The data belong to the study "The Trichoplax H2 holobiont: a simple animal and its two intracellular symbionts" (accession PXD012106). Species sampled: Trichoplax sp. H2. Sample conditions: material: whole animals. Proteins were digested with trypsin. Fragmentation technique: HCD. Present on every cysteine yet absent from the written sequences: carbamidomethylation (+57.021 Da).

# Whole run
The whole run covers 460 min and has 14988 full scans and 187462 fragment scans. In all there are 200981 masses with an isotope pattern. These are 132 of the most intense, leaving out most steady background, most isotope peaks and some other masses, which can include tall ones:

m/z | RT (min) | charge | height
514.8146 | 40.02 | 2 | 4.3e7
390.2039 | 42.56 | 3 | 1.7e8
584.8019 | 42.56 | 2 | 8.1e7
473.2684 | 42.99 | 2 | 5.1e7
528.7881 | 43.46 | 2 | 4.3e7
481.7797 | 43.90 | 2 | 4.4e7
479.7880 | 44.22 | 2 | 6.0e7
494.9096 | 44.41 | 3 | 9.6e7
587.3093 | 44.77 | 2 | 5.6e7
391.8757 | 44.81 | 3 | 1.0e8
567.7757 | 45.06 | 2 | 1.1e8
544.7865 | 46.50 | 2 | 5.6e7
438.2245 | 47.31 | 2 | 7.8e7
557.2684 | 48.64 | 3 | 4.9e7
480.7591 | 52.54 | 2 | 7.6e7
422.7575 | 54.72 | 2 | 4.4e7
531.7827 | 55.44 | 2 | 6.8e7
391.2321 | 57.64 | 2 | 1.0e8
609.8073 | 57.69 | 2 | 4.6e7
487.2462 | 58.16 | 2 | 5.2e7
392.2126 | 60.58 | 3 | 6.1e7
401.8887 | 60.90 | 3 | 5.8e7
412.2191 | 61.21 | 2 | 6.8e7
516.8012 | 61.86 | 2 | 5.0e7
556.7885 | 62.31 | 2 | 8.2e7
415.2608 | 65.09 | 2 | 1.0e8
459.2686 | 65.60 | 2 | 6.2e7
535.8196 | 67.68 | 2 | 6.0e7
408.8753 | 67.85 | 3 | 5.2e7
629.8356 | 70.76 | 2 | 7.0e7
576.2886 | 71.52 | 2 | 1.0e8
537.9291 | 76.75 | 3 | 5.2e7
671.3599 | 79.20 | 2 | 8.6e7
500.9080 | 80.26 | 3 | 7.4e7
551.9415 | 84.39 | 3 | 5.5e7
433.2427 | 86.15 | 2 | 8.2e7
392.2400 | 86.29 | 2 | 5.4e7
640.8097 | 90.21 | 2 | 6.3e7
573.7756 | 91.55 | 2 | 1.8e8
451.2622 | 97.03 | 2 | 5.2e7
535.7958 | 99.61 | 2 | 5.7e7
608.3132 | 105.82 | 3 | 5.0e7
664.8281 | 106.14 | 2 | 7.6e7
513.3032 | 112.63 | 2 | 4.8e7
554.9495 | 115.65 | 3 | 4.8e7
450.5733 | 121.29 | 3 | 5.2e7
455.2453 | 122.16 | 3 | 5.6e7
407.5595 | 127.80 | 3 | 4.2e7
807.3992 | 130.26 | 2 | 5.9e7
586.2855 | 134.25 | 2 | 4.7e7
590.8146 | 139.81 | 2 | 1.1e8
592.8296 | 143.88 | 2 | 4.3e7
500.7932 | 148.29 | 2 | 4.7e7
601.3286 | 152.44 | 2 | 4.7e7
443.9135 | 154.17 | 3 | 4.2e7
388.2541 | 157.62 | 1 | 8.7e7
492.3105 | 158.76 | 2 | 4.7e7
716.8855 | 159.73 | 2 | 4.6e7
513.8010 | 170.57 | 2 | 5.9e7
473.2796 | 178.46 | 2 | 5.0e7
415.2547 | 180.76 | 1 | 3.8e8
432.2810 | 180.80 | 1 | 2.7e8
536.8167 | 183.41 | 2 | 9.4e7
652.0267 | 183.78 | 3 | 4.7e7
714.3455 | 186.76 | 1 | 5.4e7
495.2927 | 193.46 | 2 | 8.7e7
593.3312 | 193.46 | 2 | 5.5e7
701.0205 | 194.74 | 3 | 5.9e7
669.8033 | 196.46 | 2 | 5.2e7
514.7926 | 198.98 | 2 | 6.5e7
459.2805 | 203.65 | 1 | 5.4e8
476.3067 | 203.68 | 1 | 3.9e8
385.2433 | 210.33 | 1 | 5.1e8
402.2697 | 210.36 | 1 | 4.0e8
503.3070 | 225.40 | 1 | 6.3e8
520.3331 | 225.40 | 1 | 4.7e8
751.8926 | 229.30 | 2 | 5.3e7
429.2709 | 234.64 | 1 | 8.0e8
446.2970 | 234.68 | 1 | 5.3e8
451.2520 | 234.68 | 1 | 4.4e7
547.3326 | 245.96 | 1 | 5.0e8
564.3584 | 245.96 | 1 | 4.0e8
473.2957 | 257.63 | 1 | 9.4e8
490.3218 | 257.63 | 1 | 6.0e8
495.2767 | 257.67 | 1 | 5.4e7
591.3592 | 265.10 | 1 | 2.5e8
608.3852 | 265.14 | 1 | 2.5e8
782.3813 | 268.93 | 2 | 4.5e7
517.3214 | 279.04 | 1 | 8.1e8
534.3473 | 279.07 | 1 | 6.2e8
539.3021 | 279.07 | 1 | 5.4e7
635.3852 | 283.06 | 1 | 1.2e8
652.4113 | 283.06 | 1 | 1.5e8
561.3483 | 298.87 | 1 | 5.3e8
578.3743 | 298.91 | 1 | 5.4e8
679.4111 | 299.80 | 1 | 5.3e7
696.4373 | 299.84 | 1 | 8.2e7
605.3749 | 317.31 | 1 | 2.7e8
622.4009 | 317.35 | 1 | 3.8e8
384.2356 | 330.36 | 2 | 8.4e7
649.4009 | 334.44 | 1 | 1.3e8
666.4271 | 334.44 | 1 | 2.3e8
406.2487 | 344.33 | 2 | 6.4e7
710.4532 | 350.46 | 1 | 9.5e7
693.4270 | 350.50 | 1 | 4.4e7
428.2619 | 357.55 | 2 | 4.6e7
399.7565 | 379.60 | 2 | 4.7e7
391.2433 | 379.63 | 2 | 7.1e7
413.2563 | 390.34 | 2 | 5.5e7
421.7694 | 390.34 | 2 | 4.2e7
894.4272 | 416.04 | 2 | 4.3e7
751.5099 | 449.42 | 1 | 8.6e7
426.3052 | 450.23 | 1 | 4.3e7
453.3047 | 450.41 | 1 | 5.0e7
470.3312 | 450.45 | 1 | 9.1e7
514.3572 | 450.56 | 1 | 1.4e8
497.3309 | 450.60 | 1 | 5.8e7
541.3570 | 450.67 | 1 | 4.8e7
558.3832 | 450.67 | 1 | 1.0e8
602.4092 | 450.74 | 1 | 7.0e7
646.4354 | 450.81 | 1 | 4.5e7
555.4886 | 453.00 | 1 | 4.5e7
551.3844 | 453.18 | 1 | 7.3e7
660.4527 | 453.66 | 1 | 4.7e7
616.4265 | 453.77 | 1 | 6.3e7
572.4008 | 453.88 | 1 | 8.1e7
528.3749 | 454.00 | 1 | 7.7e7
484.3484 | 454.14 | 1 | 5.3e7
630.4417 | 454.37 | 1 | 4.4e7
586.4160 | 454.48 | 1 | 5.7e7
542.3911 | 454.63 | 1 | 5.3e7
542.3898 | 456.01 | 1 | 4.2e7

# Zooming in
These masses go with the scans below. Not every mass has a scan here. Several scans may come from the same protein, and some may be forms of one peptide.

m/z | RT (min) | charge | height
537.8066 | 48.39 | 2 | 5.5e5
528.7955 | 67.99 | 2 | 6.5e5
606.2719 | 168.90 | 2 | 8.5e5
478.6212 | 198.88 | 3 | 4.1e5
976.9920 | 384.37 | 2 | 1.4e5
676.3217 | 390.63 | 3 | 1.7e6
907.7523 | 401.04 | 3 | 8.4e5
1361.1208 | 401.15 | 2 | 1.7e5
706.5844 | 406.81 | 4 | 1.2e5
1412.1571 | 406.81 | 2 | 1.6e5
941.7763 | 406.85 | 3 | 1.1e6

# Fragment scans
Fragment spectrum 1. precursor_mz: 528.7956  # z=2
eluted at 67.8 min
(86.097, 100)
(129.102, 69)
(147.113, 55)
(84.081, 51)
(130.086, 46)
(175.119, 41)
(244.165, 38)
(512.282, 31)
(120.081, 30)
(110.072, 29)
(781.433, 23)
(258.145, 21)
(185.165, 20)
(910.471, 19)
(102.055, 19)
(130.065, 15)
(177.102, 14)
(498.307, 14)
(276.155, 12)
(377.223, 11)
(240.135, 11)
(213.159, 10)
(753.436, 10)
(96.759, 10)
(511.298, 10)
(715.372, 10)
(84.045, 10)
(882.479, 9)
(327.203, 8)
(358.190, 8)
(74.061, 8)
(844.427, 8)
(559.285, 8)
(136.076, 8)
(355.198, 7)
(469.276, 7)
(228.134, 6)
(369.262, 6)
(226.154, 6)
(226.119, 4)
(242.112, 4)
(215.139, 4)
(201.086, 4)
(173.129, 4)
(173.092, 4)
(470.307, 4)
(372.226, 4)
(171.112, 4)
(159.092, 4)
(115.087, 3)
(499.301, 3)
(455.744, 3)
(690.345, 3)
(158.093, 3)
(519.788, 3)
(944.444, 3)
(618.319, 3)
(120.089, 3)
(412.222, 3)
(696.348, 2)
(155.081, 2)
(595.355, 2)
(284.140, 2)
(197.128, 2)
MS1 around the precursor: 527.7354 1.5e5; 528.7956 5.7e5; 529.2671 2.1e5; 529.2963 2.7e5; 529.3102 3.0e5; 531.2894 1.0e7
Fragment ions:
147.113 → y1 +K
276.155 → y2 +E
559.285 → y4 +PW
844.427 → y6 +RE
213.159 → b2 +IV
369.262 → b3 +R
498.307 → b4 +E
595.355 → b5 +P
781.433 → b6 +W
910.471 → b7 +E
455.744 → b7^2
129.102 → y1-H2O
130.086 → y1-NH3
258.145 → y2-H2O
185.165 → a2
470.307 → a4
753.436 → a6
882.479 → a7
519.788 → precursor-H2O^2
84.045 → immonium E-H2O
84.081 → immonium K-NH3
86.097 → immonium L/I
102.055 → immonium E
159.092 → immonium W
Best candidate: IVREPWEK (confidence 0.99)

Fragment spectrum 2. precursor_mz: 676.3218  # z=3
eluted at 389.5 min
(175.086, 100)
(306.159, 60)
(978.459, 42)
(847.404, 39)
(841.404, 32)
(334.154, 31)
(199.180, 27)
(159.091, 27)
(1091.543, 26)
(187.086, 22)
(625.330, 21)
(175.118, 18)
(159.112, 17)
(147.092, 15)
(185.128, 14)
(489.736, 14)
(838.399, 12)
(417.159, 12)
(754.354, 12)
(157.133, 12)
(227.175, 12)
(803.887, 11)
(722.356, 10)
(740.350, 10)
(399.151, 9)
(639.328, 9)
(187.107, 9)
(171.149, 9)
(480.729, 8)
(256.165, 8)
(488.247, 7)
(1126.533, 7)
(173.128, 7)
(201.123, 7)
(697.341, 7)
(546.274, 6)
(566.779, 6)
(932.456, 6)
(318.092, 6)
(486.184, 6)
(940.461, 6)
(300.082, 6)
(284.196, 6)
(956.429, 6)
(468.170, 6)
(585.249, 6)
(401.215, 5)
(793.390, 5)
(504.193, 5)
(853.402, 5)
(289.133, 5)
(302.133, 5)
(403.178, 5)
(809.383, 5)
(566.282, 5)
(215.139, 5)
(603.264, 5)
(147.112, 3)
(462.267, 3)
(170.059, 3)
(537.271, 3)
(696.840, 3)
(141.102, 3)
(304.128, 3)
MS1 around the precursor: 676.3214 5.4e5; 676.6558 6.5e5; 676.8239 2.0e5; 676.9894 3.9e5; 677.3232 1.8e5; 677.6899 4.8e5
Fragment ions:
175.118 → y1 +R
462.267 → y4 +SSL
625.330 → y5 +Y
740.350 → y6 +D
841.404 → y7 +T
978.459 → y8 +H
489.736 → y8^2
1091.543 → y9 +L
546.274 → y9^2
639.328 → y11^2 +SV
696.840 → y12^2 +D
754.354 → y13^2 +D
803.887 → y14^2 +V
847.404 → y15^2 +S
334.154 → b2 +FW
480.729 → y8-H2O^2
537.271 → y9-H2O^2
838.399 → y15-H2O^2
403.178 → b3-H2O
306.159 → a2
159.112 → int SV-CO
173.128 → int SL-CO
187.107 → int SV
201.123 → int SL
300.082 → int DDS-H2O
302.133 → int SVD
318.092 → int DDS
417.159 → int SVDD
159.091 → immonium W
Best candidate: FWSVDDSVLHTDYSSLR (confidence 0.99)

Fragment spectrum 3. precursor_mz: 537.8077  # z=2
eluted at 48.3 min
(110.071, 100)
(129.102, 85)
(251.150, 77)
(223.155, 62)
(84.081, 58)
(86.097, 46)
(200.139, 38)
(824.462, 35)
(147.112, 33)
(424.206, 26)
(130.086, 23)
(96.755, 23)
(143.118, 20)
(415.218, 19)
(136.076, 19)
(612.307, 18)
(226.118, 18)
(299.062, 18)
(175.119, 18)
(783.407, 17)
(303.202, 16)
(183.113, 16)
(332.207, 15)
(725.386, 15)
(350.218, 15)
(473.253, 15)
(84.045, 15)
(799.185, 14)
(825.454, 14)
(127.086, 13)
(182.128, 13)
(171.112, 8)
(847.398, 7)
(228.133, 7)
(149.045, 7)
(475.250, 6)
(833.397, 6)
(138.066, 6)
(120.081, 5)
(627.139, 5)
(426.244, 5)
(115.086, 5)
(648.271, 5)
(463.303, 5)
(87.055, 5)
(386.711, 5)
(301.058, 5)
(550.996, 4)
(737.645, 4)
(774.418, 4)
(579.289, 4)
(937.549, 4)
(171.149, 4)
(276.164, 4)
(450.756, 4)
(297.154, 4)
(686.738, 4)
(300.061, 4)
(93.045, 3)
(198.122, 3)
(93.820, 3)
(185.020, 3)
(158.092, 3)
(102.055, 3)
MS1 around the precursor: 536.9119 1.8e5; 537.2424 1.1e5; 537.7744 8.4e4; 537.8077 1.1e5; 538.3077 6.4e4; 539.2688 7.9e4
Fragment ions:
147.112 → y1 +K
303.202 → y3 +GV
475.250 → y5 +GD
612.307 → y6 +H
725.386 → y7 +I
824.462 → y8 +V
937.549 → y9 +L
251.150 → b2 +HL
350.218 → b3 +V
463.303 → b4 +I
386.711 → b7^2 +HGD
415.218 → b8^2 +G
129.102 → y1-H2O
130.086 → y1-NH3
332.207 → b3-H2O
223.155 → a2
84.081 → immonium K-NH3
86.097 → immonium L/I
110.071 → immonium H
Best candidate: HLVIHGDGVK (confidence 0.99)

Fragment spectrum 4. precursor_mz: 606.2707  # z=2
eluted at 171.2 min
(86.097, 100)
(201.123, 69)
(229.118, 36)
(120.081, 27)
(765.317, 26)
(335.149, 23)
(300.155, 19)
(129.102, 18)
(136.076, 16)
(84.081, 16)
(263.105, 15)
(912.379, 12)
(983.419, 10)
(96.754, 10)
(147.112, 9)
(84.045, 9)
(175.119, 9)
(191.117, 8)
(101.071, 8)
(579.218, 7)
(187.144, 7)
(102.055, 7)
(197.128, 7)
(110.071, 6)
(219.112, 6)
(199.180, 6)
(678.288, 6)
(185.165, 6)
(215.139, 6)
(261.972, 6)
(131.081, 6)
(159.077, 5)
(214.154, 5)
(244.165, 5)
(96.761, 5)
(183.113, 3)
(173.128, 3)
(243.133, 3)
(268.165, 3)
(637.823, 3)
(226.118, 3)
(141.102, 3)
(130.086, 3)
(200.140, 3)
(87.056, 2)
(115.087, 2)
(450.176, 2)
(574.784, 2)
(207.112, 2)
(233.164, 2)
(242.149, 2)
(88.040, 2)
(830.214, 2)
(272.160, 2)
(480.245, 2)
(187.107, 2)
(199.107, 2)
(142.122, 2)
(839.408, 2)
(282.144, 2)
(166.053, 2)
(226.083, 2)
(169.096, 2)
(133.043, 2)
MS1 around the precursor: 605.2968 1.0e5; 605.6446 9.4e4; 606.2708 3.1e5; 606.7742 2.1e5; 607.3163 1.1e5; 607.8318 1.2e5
Fragment ions:
175.119 → y1 +R
335.149 → y2 +C
450.176 → y3 +D
579.218 → y4 +E
678.288 → y5 +V
765.317 → y6 +S
912.379 → y7 +F
983.419 → y8 +A
229.118 → b2 +DI
300.155 → b3 +A
282.144 → b3-H2O
88.040 → a1
201.123 → a2
272.160 → a3
169.096 → int SV-H2O
187.107 → int SV
191.117 → int AF-CO
219.112 → int AF
84.045 → immonium E-H2O
86.097 → immonium L/I
102.055 → immonium E
120.081 → immonium F
133.043 → immonium C(cam)
Best candidate: DIAFSVEDCR (confidence 0.99)

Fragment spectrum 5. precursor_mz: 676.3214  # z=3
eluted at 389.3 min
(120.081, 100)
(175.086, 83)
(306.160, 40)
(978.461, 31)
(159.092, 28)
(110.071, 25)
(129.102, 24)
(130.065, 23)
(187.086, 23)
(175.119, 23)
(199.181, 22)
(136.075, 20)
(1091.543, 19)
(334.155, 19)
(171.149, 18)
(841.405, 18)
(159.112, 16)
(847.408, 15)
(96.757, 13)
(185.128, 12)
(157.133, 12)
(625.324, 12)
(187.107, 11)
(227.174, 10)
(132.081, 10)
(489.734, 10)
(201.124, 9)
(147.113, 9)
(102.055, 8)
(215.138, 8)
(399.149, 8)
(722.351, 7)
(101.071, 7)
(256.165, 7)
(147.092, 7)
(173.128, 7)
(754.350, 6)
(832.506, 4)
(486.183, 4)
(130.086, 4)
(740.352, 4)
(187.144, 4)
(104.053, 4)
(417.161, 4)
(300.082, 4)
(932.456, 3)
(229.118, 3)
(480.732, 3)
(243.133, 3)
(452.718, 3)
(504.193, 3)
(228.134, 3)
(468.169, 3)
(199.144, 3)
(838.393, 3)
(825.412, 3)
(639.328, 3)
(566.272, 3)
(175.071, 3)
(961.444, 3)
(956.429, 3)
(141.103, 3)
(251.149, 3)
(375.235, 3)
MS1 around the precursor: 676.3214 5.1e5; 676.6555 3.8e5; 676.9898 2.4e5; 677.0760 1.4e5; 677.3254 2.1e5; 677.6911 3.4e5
Same precursor as scan 2 and at about the same time. Shared peaks include scan 2's y6, y7, y8, y8^2, y9, y11^2, y13^2 and y15^2.
Fragment ions:
175.119 → y1 +R
375.235 → y3 +SL
625.324 → y5 +YS
740.352 → y6 +D
841.405 → y7 +T
978.461 → y8 +H
489.734 → y8^2
1091.543 → y9 +L
639.328 → y11^2 +SV
754.350 → y13^2 +DD
847.408 → y15^2 +SV
334.155 → b2 +FW
722.351 → y6-H2O
961.444 → y8-NH3
480.732 → y8-H2O^2
838.393 → y15-H2O^2
306.160 → a2
159.112 → int SV-CO
173.128 → int SL-CO
175.071 → int SS
187.107 → int SV
201.124 → int SL
251.149 → int LH
417.161 → int SVDD
110.071 → immonium H
120.081 → immonium F
136.075 → immonium Y
159.092 → immonium W
Best candidate: FWSVDDSVLHTDYSSLR (confidence 0.99)

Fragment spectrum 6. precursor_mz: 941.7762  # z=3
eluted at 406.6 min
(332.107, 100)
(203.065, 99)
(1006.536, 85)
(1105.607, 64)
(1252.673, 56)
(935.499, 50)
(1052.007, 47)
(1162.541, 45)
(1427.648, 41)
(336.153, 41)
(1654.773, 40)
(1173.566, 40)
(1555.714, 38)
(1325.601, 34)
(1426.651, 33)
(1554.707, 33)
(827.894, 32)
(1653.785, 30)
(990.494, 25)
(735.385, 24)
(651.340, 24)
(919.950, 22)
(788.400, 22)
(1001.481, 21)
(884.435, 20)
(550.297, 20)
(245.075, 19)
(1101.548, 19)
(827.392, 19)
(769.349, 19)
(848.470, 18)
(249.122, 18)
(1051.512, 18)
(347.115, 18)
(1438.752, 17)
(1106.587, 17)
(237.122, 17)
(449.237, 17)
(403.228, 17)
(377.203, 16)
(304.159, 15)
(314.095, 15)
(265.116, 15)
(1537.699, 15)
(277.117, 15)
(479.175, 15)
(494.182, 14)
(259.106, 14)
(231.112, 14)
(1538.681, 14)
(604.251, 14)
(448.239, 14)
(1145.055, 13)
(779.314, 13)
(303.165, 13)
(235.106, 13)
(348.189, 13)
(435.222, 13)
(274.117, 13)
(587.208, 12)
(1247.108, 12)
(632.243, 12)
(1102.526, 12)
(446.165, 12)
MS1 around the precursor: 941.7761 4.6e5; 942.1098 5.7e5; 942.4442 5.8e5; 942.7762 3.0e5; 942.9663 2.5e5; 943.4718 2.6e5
Fragment ions:
304.159 → y2 +ER
403.228 → y3 +V
550.297 → y4 +F
651.340 → y5 +T
788.400 → y6 +H
990.494 → y8 +TT
1162.541 → y10 +GD
1325.601 → y11 +Y
1426.651 → y12 +T
1554.707 → y13 +Q
1653.785 → y14 +V
827.392 → y14^2
1051.512 → y18^2
203.065 → b2 +SD
332.107 → b3 +E
479.175 → b4 +F
769.349 → y13-NH3^2
314.095 → b3-H2O
336.153 → int TYA
348.189 → int YAI
435.222 → int VTYA
449.237 → int TYAI
827.894 → y14^2 iso1
1427.648 → y12 iso1
1555.714 → y13 iso1
Best candidate: SDEFGSVTYAIVQTYGDTTHTFVER (confidence 0.99)
Another precursor seems to contribute: LGDCWFVASLSSLATEK [z=2] - y3 377.203, b4 446.165, y4 448.239, b5 632.243, y7 735.385, b6 779.314, y8 848.470, y9 935.499, y10 1006.536, y11 1105.607, y12 1252.673, y13 1438.752

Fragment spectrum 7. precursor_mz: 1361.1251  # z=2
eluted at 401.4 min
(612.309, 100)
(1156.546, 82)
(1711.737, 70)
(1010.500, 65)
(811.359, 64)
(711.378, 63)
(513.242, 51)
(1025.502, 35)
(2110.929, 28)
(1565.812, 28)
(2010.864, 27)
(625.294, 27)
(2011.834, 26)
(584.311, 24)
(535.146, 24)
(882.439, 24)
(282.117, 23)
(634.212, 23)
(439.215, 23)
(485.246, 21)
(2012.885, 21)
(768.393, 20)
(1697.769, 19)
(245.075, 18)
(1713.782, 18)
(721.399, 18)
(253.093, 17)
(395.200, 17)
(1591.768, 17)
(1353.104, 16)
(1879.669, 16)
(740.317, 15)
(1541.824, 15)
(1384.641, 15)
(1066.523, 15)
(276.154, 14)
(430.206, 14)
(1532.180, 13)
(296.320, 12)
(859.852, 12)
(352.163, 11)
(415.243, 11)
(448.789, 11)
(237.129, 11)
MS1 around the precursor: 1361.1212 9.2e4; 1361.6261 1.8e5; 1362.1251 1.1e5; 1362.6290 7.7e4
Fragment ions:
276.154 → y2 +EK
439.215 → y3 +Y
625.294 → y4 +W
740.317 → y5 +D
811.359 → y6 +A
1384.641 → y11
1711.737 → y14 +PDD
2010.864 → y17 +GNQ
513.242 → b4
612.309 → b5 +V
711.378 → b6 +V
768.393 → b7 +G
882.439 → b8 +N
1010.500 → b9 +Q
485.246 → a4
584.311 → a5
245.075 → int DE
253.093 → int DH
Best candidate: FIDHVVGNQPDDEMVTIADWYEK (confidence 0.99)

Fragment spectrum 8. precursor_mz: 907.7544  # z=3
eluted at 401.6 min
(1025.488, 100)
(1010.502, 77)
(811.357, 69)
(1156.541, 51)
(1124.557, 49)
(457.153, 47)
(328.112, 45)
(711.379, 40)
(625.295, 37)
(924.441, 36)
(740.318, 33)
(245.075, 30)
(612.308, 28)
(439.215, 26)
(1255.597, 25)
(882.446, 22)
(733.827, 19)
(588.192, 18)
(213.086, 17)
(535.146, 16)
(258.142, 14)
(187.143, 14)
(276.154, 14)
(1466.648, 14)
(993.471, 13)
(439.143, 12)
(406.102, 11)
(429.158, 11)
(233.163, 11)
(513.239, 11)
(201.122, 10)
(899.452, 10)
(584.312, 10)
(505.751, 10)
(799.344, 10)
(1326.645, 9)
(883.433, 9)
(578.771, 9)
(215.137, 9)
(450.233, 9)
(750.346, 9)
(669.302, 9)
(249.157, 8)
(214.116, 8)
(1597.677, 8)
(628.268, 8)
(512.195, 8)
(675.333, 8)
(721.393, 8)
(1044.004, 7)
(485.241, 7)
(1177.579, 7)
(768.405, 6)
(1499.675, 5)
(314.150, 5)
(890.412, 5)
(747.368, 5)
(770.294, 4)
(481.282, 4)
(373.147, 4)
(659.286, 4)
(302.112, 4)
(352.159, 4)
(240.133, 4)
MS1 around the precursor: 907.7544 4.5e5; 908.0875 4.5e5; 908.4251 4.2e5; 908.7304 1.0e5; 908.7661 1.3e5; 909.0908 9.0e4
The same neutral mass as scan 7, in a different charge state and at about the same time. Shared peaks include scan 7's b7, b8, b9, y2, y3, y4, y5 and y6.
Fragment ions:
276.154 → y2 +EK
439.215 → y3 +Y
625.295 → y4 +W
740.318 → y5 +D
811.357 → y6 +A
924.441 → y7 +I
1025.488 → y8 +T
1124.557 → y9 +V
1255.597 → y10 +M
1499.675 → y12 +DE
750.346 → y12^2
513.239 → b4
612.308 → b5 +V
711.379 → b6 +V
768.405 → b7 +G
882.446 → b8 +N
1010.502 → b9 +Q
505.751 → b9^2
669.302 → b12^2 +PDD
1466.648 → b13 +E
733.827 → b13^2
1597.677 → b14 +M
799.344 → b14^2
258.142 → y2-H2O
993.471 → b9-NH3
890.412 → b16-H2O^2
233.163 → a2
187.143 → int TI-CO
201.122 → int VT
213.086 → int PD
215.137 → int TI
245.075 → int DE
302.112 → int DW
328.112 → int PDD
352.159 → int DHV
373.147 → int ADW
457.153 → int PDDE
588.192 → int PDDEM
Best candidate: FIDHVVGNQPDDEMVTIADWYEK (confidence 0.99)

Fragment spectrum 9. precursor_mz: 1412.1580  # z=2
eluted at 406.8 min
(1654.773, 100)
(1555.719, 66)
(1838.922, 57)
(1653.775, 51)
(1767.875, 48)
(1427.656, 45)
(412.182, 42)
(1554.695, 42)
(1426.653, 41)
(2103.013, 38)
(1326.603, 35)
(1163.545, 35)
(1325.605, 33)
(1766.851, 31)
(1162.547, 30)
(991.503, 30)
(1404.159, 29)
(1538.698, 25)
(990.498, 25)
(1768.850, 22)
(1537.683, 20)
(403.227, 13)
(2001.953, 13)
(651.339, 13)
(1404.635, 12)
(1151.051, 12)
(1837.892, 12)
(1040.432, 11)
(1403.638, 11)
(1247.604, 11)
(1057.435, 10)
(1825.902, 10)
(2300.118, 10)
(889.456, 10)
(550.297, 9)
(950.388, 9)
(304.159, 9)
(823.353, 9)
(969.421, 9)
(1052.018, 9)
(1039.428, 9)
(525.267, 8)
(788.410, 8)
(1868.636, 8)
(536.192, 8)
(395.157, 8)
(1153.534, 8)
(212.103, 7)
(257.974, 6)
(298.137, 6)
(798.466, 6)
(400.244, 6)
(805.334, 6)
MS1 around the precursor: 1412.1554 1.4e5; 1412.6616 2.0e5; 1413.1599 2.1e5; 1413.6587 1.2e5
Same neutral mass as scan 6, in a different charge state and at about the same time. Shared peaks include that scan's y5, y6, y8, y10, y11, y12, y13 and y14.
Fragment ions:
304.159 → y2 +ER
403.227 → y3 +V
550.297 → y4 +F
651.339 → y5 +T
788.410 → y6 +H
889.456 → y7 +T
990.498 → y8 +T
1162.547 → y10 +GD
1325.605 → y11 +Y
1426.653 → y12 +T
1554.695 → y13 +Q
1653.775 → y14 +V
1766.851 → y15 +I
1837.892 → y16 +A
536.192 → b5
823.353 → b8 +SVT
1057.435 → b10 +YA
1537.683 → y13-NH3
805.334 → b8-H2O
1039.428 → b10-H2O
1403.638 → precursor-NH3^2
991.503 → y8 iso1
1040.432 → b10-H2O iso1
1163.545 → y10 iso1
1326.603 → y11 iso1
1427.656 → y12 iso1
1538.698 → y13-NH3 iso1
1654.773 → y14 iso1
Best candidate: SDEFGSVTYAIVQTYGDTTHTFVER (confidence 0.99)

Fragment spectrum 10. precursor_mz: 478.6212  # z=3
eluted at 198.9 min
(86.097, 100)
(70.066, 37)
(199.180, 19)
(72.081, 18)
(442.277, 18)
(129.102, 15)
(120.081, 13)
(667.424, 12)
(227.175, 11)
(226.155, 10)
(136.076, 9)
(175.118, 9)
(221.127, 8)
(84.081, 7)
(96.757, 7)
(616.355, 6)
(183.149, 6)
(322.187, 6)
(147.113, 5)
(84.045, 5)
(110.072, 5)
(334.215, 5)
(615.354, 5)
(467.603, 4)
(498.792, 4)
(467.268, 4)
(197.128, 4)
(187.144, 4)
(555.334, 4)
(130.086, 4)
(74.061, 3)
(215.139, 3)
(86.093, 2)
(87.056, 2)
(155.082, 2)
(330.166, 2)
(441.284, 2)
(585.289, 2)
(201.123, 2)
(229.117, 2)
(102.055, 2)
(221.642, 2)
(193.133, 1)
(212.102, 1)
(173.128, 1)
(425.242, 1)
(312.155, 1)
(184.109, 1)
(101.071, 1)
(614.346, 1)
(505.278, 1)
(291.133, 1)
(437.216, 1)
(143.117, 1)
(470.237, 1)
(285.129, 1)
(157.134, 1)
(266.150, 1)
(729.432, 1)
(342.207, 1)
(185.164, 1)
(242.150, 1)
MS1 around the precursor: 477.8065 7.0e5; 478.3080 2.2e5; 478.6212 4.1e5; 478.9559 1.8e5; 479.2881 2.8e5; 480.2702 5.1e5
Fragment ions:
175.118 → y1 +R
442.277 → y4 +PGL
221.642 → y4^2
667.424 → y6 +PK
334.215 → y6^2
441.284 → y8^2 +TL
498.792 → y9^2 +D
555.334 → y10^2 +L
212.102 → b2 +NP
87.056 → a1
184.109 → a2
155.082 → int PG
187.144 → int TL-CO
197.128 → int TL-H2O
199.180 → int LL-CO
201.123 → int LD-CO
215.139 → int TL
226.155 → int PK
227.175 → int LL
229.117 → int LD
312.155 → int LDT-H2O
330.166 → int LDT
70.066 → immonium P
74.061 → immonium T
84.081 → immonium K-NH3
86.097 → immonium L/I
Best candidate: NPLLDTLPKPGLR (confidence 0.99)

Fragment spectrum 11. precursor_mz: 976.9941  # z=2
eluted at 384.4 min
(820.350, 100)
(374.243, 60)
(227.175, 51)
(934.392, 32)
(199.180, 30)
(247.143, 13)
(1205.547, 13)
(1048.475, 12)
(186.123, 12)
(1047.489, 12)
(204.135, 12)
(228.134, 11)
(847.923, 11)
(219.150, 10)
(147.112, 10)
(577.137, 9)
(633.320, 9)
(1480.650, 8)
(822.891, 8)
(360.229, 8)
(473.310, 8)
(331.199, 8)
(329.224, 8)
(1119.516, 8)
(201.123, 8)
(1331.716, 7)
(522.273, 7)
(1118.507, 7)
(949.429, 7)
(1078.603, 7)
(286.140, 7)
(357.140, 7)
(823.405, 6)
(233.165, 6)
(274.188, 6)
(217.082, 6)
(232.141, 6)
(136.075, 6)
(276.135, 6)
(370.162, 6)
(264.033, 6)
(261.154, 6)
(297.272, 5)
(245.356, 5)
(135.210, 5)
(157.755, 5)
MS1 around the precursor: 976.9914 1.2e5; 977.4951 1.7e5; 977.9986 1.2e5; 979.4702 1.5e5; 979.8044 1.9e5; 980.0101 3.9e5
Fragment ions:
147.112 → y1 +K
204.135 → y2 +G
820.350 → y8
934.392 → y9 +N
1047.489 → y10 +L
1118.507 → y11 +A
1205.547 → y12 +S
1480.650 → y14 +FQ
227.175 → b2 +II
374.243 → b3 +F
473.310 → b4 +V
186.123 → y2-H2O
199.180 → a2
219.150 → int FV-CO
228.134 → int LN
247.143 → int FV
276.135 → int FQ
357.140 → int PGSD
360.229 → int IFV
522.273 → int FVFQ
1119.516 → y11 iso1
Best candidate: IIFVFQSALNPGSDEMGK (confidence 0.99)

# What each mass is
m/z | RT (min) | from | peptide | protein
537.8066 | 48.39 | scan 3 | HLVIHGDGVK | 4-hydroxyphenylpyruvate dioxygenase (B3SAN2)
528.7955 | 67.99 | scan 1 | IVREPWEK | 4-hydroxyphenylpyruvate dioxygenase (B3SAN2)
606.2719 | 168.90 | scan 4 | DIAFSVEDCR | 4-hydroxyphenylpyruvate dioxygenase (B3SAN2)
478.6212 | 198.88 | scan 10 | NPLLDTLPKPGLR | 4-hydroxyphenylpyruvate dioxygenase (B3SAN2)
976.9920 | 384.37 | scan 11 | IIFVFQSALNPGSDEMGK | 4-hydroxyphenylpyruvate dioxygenase (B3SAN2)
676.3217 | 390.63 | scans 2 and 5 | FWSVDDSVLHTDYSSLR | 4-hydroxyphenylpyruvate dioxygenase (B3SAN2)
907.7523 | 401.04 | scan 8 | FIDHVVGNQPDDEMVTIADWYEK | 4-hydroxyphenylpyruvate dioxygenase (B3SAN2)
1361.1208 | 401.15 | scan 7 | FIDHVVGNQPDDEMVTIADWYEK | 4-hydroxyphenylpyruvate dioxygenase (B3SAN2)
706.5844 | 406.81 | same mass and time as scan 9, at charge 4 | SDEFGSVTYAIVQTYGDTTHTFVER | 4-hydroxyphenylpyruvate dioxygenase (B3SAN2)
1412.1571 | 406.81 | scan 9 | SDEFGSVTYAIVQTYGDTTHTFVER | 4-hydroxyphenylpyruvate dioxygenase (B3SAN2)
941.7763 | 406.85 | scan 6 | SDEFGSVTYAIVQTYGDTTHTFVER | 4-hydroxyphenylpyruvate dioxygenase (B3SAN2)

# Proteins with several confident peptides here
- Scans 1, 2, 3, 4, 5, 6, 7, 8, 9, 10 and 11: 8 peptides of 4-hydroxyphenylpyruvate dioxygenase (TRIADDRAFT_64341, B3SAN2, Trichoplax adhaerens). These scans cover residues 88-125, 138-170, 188-223 and 230-246 of its 403 residues.